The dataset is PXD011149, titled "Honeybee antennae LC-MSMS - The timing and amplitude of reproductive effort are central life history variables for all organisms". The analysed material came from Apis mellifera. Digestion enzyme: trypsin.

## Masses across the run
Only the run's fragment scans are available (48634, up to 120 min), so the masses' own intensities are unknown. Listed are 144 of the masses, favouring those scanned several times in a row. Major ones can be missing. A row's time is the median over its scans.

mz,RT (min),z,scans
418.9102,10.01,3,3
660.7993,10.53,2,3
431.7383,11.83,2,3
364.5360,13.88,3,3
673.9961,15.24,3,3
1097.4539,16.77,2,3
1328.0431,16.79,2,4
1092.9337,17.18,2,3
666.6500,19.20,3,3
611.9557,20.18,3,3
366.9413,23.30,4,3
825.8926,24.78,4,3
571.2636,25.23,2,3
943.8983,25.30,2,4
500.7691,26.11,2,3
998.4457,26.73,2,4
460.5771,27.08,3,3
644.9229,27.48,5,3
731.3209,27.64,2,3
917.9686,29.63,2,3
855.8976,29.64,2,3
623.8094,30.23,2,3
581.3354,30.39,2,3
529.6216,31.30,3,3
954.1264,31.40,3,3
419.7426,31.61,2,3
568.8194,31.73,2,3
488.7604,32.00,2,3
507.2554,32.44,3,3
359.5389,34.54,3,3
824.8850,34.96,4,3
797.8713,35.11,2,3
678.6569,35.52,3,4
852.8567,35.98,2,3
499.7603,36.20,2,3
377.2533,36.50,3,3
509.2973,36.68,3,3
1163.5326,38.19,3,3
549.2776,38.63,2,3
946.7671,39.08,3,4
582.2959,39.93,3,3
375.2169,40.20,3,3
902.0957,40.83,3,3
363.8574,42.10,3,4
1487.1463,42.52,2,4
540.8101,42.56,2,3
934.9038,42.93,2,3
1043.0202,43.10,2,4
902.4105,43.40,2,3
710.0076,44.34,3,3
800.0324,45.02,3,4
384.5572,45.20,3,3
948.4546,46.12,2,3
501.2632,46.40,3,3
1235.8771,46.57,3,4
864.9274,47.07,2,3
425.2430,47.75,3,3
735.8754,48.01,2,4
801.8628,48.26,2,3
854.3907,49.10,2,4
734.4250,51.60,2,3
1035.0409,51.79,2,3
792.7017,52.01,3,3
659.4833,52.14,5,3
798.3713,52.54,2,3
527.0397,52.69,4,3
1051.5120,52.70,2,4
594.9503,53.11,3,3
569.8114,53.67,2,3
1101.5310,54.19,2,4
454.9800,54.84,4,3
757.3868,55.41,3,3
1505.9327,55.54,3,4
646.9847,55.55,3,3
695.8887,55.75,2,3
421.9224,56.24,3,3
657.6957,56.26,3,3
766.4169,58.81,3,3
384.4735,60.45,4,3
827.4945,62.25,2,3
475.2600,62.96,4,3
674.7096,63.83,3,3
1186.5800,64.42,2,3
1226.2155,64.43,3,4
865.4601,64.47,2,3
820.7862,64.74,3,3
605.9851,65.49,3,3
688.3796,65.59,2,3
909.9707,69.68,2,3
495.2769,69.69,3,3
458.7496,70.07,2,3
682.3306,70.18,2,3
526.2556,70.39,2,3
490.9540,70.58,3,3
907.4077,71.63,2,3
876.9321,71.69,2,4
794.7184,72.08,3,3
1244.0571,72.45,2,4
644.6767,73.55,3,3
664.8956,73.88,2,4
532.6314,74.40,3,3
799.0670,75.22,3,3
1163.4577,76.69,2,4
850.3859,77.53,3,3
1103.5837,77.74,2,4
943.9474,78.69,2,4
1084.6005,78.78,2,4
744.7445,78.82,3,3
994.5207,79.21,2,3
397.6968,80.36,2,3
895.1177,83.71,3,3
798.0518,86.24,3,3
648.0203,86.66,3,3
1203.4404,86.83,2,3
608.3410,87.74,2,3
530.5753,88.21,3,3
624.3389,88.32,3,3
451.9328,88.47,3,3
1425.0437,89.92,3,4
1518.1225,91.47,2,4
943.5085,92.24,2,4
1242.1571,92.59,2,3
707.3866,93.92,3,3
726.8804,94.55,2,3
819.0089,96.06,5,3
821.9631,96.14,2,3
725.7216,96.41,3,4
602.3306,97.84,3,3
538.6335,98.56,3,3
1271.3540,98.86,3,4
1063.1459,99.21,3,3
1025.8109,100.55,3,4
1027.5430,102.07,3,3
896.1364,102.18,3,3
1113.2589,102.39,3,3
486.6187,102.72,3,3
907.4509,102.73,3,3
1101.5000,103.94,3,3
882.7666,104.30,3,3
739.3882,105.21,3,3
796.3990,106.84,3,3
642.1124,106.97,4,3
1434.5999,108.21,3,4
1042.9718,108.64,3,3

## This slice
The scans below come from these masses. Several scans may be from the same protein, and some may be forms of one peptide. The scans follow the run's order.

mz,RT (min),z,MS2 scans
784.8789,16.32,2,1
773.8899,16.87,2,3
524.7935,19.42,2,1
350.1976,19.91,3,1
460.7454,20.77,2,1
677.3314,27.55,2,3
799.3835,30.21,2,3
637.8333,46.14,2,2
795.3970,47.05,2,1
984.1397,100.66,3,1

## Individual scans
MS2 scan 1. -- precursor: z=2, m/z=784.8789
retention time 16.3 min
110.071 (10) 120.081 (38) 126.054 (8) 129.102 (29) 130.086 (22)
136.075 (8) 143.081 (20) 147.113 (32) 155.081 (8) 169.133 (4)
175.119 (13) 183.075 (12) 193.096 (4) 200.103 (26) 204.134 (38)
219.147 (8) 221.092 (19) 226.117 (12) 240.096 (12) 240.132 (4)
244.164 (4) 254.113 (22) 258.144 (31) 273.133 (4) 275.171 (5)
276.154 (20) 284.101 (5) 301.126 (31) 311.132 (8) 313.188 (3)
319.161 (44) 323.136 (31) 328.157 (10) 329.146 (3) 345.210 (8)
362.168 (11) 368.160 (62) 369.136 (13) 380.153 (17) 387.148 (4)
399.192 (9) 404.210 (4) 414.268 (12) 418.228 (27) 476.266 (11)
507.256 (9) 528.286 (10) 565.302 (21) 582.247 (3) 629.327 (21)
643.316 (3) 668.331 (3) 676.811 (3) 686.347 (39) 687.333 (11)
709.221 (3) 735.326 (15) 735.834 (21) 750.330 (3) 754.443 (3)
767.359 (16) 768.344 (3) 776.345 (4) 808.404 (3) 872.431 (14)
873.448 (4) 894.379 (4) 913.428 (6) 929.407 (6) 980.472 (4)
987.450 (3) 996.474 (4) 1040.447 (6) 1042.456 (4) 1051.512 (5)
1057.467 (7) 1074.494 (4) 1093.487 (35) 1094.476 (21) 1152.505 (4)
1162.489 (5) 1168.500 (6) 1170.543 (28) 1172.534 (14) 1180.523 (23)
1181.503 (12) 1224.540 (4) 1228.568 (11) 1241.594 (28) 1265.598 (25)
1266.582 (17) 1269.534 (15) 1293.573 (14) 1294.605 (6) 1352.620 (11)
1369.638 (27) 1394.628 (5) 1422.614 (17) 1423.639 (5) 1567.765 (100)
Likeliest peptide: AQQALQNTTDSIEK + a sodium ion in place of a proton (+21.982 Da) (site open) (0.90)
From: Calcyphosin-like protein (409367, A0A7M7R3B3)
Peak identities: y1-H2O = 129.102; y1-NH3 = 130.086; y1 = 147.113; b2-NH3 = 183.075; b2 = 200.103; y2-H2O = 258.144; y2 = 276.154; b3-NH3 = 311.132; b3 = 328.157; b4 = 399.192; y4 = 476.266; y12-NH3²⁺ = 676.811; precursor-NH3²⁺ = 776.345; y8 = 929.407; y9-NH3 = 1040.447; y9 = 1057.467; b10 = 1093.487; b11-H2O = 1162.489; y10 = 1170.543; b11 = 1180.523; y11-NH3 = 1224.540; y11 = 1241.594; a12 = 1265.598; b12 = 1293.573; y12-NH3 = 1352.620; y12 = 1369.638; b13 = 1422.614

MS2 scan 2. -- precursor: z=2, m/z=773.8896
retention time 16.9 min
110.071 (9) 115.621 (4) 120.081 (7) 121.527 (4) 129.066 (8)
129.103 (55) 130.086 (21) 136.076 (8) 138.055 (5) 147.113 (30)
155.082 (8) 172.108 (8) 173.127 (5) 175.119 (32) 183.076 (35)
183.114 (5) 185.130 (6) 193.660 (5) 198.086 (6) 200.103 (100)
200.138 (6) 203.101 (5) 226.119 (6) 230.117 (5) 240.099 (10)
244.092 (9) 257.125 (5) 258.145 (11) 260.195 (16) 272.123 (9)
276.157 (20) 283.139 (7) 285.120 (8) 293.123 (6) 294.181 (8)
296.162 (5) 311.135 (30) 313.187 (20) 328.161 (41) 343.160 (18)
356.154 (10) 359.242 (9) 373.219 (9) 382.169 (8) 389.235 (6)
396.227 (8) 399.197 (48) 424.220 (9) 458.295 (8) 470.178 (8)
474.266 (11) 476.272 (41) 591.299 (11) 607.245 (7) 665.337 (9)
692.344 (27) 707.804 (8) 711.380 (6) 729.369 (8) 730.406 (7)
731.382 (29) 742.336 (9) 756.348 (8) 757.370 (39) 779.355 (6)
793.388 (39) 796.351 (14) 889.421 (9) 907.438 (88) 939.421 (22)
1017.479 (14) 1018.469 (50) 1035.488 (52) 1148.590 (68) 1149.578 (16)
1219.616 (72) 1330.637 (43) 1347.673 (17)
Relative to scan 1, this peptide measures about 21.98 Da lighter. Recurring here: scan 1's b2, b3, b4, y1, y2 and y4. Moved by the same mass: that scan's y8 to 907.438, y9 to 1035.488, y11 to 1219.616, y12 to 1347.673.
Likeliest peptide: AQQALQNTTDSIEK (0.99)
From: Calcyphosin-like protein (409367, A0A7M7R3B3)
Peak identities: y1-H2O = 129.103; y1-NH3 = 130.086; y1 = 147.113; a2 = 172.108; b2-NH3 = 183.076; int(AL) = 185.130; b2 = 200.103; int(TT) = 203.101; int(QQ) = 257.125; y2-H2O = 258.145; y2 = 276.157; b3-NH3 = 311.135; int(QAL) = 313.187; b3 = 328.161; b4-NH3 = 382.169; y3 = 389.235; b4 = 399.197; y4 = 476.272; y5 = 591.299; y12-H2O²⁺ = 665.337; y6 = 692.344; y13-H2O²⁺ = 729.369; y7 = 793.388; y8-H2O = 889.421; y8 = 907.438; y9-H2O = 1017.479; y9-NH3 = 1018.469; y9 = 1035.488; y10 = 1148.590; y11 = 1219.616; y12-NH3 = 1330.637; y12 = 1347.673

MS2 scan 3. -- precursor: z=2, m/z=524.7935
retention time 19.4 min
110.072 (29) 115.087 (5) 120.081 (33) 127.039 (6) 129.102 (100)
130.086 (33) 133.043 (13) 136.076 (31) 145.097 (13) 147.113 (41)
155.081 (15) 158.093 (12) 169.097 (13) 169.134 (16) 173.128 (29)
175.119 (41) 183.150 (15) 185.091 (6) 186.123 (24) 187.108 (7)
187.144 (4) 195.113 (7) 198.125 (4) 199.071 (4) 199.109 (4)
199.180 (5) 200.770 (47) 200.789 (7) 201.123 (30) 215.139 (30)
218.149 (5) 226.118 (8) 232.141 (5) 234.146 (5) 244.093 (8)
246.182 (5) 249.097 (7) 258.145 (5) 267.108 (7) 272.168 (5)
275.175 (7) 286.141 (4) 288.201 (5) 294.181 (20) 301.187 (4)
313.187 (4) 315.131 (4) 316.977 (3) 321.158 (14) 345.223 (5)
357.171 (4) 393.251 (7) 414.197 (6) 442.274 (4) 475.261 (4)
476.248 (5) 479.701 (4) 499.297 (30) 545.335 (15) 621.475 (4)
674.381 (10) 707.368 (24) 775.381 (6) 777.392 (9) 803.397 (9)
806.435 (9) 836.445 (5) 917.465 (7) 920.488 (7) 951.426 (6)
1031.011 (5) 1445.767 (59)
Likeliest peptide: KNVVDQAFK (0.90)
From: Calcyphosin-like protein (409367, A0A7M7R3B3)
Peak identities: F immonium = 120.081; y1-H2O = 129.102; y1-NH3 = 130.086; y1 = 147.113; b2-NH3 = 226.118; y2 = 294.181; y4-NH3 = 476.248; y6 = 707.368; y7 = 806.435; y8 = 920.488

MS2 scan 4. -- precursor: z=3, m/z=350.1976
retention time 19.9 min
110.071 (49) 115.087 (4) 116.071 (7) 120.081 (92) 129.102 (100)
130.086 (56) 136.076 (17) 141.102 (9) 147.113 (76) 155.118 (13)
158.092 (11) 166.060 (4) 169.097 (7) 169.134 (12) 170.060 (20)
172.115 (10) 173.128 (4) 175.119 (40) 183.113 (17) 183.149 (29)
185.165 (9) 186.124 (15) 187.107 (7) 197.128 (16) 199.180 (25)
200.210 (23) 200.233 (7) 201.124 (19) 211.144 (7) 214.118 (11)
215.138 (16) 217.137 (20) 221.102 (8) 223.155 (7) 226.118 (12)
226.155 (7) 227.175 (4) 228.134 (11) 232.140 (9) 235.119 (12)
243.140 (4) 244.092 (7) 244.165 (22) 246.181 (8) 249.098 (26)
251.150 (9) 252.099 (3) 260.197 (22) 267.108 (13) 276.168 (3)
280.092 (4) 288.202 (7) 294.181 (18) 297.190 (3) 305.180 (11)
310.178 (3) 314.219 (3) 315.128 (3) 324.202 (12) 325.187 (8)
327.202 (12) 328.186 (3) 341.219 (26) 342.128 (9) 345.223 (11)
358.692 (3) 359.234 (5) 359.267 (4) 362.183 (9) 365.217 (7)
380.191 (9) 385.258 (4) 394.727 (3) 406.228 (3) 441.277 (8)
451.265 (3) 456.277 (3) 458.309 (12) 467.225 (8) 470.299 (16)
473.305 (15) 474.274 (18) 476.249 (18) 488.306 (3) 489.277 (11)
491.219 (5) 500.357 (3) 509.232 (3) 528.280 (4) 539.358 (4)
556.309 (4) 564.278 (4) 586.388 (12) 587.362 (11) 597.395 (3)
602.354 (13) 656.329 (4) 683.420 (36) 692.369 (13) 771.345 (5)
Likeliest peptide: KNVVDQAFK (0.75)
From: Calcyphosin-like protein (409367, A0A7M7R3B3), if the peptide is right
Peak identities: F immonium = 120.081; y1-H2O = 129.102; y1-NH3 = 130.086; y1 = 147.113; y3²⁺ = 183.113; b2-NH3 = 226.118; y2-H2O = 276.168; y2 = 294.181; a3 = 314.219; int(DQA) = 315.128; b3-H2O = 324.202; b3-NH3 = 325.187; y3 = 365.217; b4 = 441.277; y4-NH3 = 476.249; b5 = 556.309

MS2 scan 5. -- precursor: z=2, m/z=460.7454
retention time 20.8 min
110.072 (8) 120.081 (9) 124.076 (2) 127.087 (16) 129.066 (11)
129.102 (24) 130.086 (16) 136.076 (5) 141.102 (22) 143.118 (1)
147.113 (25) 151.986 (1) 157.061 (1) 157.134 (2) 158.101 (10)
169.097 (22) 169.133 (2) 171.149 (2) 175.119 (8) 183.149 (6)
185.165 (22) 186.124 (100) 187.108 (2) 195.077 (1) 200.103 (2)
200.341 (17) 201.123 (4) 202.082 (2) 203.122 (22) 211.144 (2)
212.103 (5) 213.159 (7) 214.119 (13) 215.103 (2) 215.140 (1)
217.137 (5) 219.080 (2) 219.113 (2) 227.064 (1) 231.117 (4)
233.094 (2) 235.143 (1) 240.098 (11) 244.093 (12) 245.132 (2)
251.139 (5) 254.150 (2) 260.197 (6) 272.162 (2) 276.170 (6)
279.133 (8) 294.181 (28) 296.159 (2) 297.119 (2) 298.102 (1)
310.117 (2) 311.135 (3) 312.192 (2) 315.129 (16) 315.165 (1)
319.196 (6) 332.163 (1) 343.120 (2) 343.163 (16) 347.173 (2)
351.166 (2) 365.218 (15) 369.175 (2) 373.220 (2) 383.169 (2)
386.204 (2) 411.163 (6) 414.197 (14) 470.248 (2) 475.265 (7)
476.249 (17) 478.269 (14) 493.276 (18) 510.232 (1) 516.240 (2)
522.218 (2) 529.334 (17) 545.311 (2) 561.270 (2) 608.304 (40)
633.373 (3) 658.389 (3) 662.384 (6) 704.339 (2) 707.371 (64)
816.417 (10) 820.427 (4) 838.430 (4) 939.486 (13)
Against scan 3, the neutral mass is about 128.10 Da lighter. Shared peaks include scan 3's y1, y2 and y6.
Likeliest peptide: NVVDQAFK (0.99)
From: Calcyphosin-like protein (409367, A0A7M7R3B3)
Peak identities: F immonium = 120.081; y1-H2O = 129.102; y1-NH3 = 130.086; y1 = 147.113; a2 = 186.124; int(VD-CO) = 187.108; int(QA) = 200.103; b2 = 214.119; int(VD) = 215.103; int(AF) = 219.113; int(DQ) = 244.093; y2-H2O = 276.170; y2 = 294.181; b3-NH3 = 296.159; int(DQA) = 315.129; int(VDQ) = 343.163; int(QAF) = 347.173; y3 = 365.218; int(VDQA) = 414.197; y4-H2O = 475.265; y4-NH3 = 476.249; y4 = 493.276; y5 = 608.304; y6 = 707.371

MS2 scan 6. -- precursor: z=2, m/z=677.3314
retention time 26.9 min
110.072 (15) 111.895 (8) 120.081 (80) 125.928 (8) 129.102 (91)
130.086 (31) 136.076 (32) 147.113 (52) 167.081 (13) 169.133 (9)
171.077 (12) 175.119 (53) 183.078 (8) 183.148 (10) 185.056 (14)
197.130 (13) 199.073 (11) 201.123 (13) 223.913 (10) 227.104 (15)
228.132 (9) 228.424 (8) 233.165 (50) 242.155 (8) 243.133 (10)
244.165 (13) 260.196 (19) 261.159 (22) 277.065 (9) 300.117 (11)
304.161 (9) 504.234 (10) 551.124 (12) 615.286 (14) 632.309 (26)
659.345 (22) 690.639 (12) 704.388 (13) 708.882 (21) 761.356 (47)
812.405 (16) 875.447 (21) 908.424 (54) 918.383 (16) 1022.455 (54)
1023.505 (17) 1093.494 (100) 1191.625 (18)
Likeliest peptide: FLANFEQNNTR (0.99)
From: Calcyphosin-like protein (409367, A0A7M7R3B3)
Peak identities: F immonium = 120.081; y1 = 175.119; a2 = 233.165; b2 = 261.159; y5-NH3 = 615.286; y5 = 632.309; y6 = 761.356; y7 = 908.424; y8 = 1022.455; y9 = 1093.494

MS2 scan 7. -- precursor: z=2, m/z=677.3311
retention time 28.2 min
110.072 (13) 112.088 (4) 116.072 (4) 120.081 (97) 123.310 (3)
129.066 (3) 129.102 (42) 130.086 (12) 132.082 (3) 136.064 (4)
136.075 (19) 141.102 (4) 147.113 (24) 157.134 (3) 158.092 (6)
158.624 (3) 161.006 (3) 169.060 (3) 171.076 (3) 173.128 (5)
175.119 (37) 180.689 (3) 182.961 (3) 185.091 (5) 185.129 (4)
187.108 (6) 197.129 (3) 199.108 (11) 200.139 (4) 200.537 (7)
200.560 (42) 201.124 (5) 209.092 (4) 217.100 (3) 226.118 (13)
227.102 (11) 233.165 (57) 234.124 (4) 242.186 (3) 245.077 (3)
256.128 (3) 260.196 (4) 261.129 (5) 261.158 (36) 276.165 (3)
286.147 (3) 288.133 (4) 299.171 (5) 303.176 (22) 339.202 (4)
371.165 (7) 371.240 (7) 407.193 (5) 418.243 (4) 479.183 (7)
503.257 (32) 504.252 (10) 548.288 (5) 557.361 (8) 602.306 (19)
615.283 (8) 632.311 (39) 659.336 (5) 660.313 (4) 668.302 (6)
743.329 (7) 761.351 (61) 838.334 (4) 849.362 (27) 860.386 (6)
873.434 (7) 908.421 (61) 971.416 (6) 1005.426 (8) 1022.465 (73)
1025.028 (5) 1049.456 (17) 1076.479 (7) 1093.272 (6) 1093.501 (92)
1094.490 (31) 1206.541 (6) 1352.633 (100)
Same precursor as scan 6. Shared peaks include that scan's b2, y1, y5, y6, y7, y8 and y9.
Likeliest peptide: FLANFEQNNTR (0.99)
From: Calcyphosin-like protein (409367, A0A7M7R3B3)
Peak identities: R-NH3 immonium = 112.088; F immonium = 120.081; int(LA-CO) = 157.134; y1-NH3 = 158.092; y1 = 175.119; int(LA) = 185.129; a2 = 233.165; b2 = 261.158; y2 = 276.165; int(LAN) = 299.171; y4 = 504.252; y5-NH3 = 615.283; y5 = 632.311; y6 = 761.351; y7 = 908.421; y8 = 1022.465; y9-NH3 = 1076.479; y9 = 1093.501

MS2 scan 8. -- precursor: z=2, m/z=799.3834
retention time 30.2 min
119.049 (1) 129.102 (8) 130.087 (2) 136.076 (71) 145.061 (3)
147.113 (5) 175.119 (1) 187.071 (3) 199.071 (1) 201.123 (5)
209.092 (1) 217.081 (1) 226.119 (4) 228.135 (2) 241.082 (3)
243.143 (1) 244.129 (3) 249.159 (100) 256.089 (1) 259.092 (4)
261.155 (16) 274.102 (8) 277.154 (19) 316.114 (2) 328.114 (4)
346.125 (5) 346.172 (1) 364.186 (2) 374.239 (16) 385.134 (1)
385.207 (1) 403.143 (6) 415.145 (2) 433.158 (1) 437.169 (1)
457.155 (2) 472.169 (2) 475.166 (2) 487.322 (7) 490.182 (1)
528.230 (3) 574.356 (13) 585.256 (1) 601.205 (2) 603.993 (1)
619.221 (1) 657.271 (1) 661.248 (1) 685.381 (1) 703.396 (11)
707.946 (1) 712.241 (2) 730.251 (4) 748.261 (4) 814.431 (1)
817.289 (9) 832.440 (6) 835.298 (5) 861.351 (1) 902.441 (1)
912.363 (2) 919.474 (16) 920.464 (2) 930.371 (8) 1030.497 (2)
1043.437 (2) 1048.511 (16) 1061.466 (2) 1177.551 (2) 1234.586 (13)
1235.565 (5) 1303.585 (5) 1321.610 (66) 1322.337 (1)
Likeliest peptide: YISGEESEESILNK (0.99)
From: Calcyphosin-like protein (409367, A0A7M7R3B3)
Peak identities: y1-H2O = 129.102; y1-NH3 = 130.087; Y immonium = 136.076; int(SG) = 145.061; y1 = 147.113; int(GE) = 187.071; int(ES-H2O) = 199.071; int(IS) = 201.123; int(ES) = 217.081; int(LN) = 228.135; int(EE-H2O) = 241.082; y2-H2O = 243.143; y2-NH3 = 244.129; a2 = 249.159; int(EE) = 259.092; y2 = 261.155; int(SGE) = 274.102; b2 = 277.154; int(GEE) = 316.114; int(EES-H2O) = 328.114; int(EES) = 346.125; b3-H2O = 346.172; b3 = 364.186; y3 = 374.239; int(SGEE) = 403.143; int(SEES) = 433.158; int(EESE) = 475.166; y4 = 487.322; y5 = 574.356; y6-H2O = 685.381; y6 = 703.396; y7-H2O = 814.431; y7 = 832.440; y8-NH3 = 902.441; y8 = 919.474; y9-H2O = 1030.497; y9 = 1048.511; y10 = 1177.551; y11 = 1234.586; y12 = 1321.610

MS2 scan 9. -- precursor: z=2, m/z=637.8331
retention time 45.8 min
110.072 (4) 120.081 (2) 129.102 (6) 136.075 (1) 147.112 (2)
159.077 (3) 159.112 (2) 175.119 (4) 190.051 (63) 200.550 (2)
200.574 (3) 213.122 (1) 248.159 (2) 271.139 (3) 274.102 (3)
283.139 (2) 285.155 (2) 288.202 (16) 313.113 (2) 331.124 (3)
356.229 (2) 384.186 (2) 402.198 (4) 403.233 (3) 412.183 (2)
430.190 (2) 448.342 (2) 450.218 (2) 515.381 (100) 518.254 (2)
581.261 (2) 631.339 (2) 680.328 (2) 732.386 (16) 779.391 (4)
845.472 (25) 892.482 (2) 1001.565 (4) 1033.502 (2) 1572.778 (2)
Likeliest peptide: TGDGVITIDDLR (0.99)
From: Calcyphosin-like protein (409367, A0A7M7R3B3)
Peak identities: b2 = 159.077; y1 = 175.119; b3 = 274.102; y2 = 288.202; b4-H2O = 313.113; b4 = 331.124; a5 = 402.198; y3 = 403.233; b5-H2O = 412.183; b5 = 430.190; y4 = 518.254; y5 = 631.339; y6 = 732.386; y7 = 845.472; y9 = 1001.565
Likely interfering peptide: VGNLIVVMSDTK, 2+, precursor 638.35. Ions: y1 = 147.112; y2 = 248.159; b3 = 271.139; y4 = 450.218; y5 = 581.261; y6 = 680.328; y7 = 779.391; y8 = 892.482

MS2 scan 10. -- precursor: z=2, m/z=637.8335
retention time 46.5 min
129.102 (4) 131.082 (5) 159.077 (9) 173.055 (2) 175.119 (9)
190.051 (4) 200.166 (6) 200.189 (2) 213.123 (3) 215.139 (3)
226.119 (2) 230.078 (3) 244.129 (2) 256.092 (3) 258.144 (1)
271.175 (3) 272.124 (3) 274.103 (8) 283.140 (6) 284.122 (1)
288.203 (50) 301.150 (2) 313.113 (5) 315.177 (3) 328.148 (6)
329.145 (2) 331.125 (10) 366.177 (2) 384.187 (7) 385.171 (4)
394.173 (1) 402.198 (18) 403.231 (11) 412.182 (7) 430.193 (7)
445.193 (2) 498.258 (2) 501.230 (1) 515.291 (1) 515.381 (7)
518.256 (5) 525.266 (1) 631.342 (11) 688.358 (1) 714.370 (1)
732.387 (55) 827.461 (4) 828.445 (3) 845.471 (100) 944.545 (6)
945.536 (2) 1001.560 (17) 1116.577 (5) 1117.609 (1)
The same precursor as scan 9. Shared peaks include scan 9's y1, y2, y3, y4, y5, y6, y7 and y9.
Likeliest peptide: TGDGVITIDDLR (0.99)
From: Calcyphosin-like protein (409367, A0A7M7R3B3)
Peak identities: a2 = 131.082; b2 = 159.077; int(GD) = 173.055; y1 = 175.119; int(IT) = 215.139; int(GDG) = 230.078; b3-H2O = 256.092; y2-NH3 = 271.175; int(DGV) = 272.124; b3 = 274.103; y2 = 288.203; b4-H2O = 313.113; int(GDGV) = 329.145; b4 = 331.125; a5 = 402.198; y3 = 403.231; b5-H2O = 412.182; b5 = 430.193; int(TIDD) = 445.193; y4-NH3 = 501.230; y4 = 518.256; b6-H2O = 525.266; y5 = 631.342; y6-H2O = 714.370; y6 = 732.387; y7-H2O = 827.461; y7-NH3 = 828.445; y7 = 845.471; y8 = 944.545; y9 = 1001.560

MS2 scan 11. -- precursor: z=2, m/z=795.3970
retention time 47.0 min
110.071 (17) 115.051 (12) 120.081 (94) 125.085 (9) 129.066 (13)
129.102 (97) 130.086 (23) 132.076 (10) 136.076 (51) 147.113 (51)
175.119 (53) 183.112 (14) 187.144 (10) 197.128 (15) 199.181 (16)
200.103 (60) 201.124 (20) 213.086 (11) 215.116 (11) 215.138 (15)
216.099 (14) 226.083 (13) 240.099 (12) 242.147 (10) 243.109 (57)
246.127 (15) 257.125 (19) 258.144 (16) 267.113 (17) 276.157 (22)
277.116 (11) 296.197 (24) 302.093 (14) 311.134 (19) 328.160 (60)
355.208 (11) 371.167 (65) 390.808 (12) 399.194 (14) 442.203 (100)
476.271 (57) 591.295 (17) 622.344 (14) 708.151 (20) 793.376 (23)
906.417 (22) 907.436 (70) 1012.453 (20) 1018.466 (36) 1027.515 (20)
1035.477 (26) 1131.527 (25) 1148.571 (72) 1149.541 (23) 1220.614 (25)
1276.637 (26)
Against scan 2, this peptide measures about 43.01 Da heavier. The peaks in common include that scan's y1, y2, y4, y5, y8, y9 and y10. Shifted by that mass: that scan's b3 to 371.167, b4 to 442.203.
Likeliest peptide: [Carbamyl]-AQQALQNTTDSIEK (0.85)
From: Calcyphosin-like protein (409367, A0A7M7R3B3)
Peak identities: b1 = 115.051; y1-H2O = 129.102; y1-NH3 = 130.086; y1 = 147.113; a2 = 215.116; b2-NH3 = 226.083; b2 = 243.109; y2-H2O = 258.144; y2 = 276.157; int(QQA) = 328.160; b3 = 371.167; b4 = 442.203; y4 = 476.271; y5 = 591.295; y8 = 907.436; y9-NH3 = 1018.466; y9 = 1035.477; y10 = 1148.571

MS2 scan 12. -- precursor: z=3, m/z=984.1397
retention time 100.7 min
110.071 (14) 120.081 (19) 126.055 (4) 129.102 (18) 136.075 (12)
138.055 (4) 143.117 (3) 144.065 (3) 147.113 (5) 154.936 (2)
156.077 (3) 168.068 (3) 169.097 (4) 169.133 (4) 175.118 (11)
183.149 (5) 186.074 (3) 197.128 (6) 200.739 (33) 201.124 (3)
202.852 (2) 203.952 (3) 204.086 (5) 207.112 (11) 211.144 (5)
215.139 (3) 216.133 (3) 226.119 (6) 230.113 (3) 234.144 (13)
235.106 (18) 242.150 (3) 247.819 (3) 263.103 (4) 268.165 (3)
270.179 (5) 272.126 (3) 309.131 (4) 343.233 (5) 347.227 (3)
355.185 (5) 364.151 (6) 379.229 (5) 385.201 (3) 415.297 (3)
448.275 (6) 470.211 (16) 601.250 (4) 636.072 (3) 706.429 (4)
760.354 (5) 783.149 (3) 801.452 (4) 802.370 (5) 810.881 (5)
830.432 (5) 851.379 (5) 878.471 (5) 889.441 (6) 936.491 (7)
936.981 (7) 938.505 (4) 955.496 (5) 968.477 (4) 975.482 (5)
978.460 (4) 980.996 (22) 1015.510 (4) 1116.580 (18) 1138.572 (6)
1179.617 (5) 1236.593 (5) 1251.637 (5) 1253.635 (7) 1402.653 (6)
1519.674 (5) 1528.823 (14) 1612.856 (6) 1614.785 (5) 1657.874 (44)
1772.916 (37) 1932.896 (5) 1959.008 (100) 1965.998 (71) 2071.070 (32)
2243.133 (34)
Likeliest peptide: FDTDNDGNISVDEFIIGIRPPMSQNR (0.90)
From: Calcyphosin-like protein (409367, A0A7M7R3B3)
Peak identities: F immonium = 120.081; y1 = 175.118; a2 = 235.106; b2 = 263.103; b3 = 364.151; y16²⁺ = 936.491; y8-NH3 = 968.477; precursor-NH3³⁺ = 978.460; y10-NH3 = 1138.572; y21²⁺ = 1179.617; y13 = 1528.823; y14 = 1657.874; y15 = 1772.916; y17 = 1959.008; y20 = 2243.133

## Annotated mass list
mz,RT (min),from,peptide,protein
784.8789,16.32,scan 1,AQQALQNTTDSIEK with a sodium ion in place of a proton (+21.982 Da) (unlocalised),Calcyphosin-like protein (A0A7M7R3B3)
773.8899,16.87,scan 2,AQQALQNTTDSIEK,Calcyphosin-like protein (A0A7M7R3B3)
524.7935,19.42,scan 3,KNVVDQAFK,Calcyphosin-like protein (A0A7M7R3B3)
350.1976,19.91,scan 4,KNVVDQAFK (uncertain),"Calcyphosin-like protein (A0A7M7R3B3), if the peptide is right"
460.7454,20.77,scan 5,NVVDQAFK,Calcyphosin-like protein (A0A7M7R3B3)
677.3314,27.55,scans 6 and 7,FLANFEQNNTR,Calcyphosin-like protein (A0A7M7R3B3)
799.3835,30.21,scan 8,YISGEESEESILNK,Calcyphosin-like protein (A0A7M7R3B3)
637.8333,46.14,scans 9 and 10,TGDGVITIDDLR,Calcyphosin-like protein (A0A7M7R3B3)
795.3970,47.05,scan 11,[Carbamyl]-AQQALQNTTDSIEK,Calcyphosin-like protein (A0A7M7R3B3)
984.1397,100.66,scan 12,FDTDNDGNISVDEFIIGIRPPMSQNR,Calcyphosin-like protein (A0A7M7R3B3)

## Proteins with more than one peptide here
- Scans 1, 2, 3, 5, 6, 7, 8, 9, 10, 11 and 12: 7 peptides of Calcyphosin-like protein (409367, A0A7M7R3B3). These scans cover residues 21-34, 93-127, 132-143 and 154-178 of its 214 residues. Scan 4 may belong here too.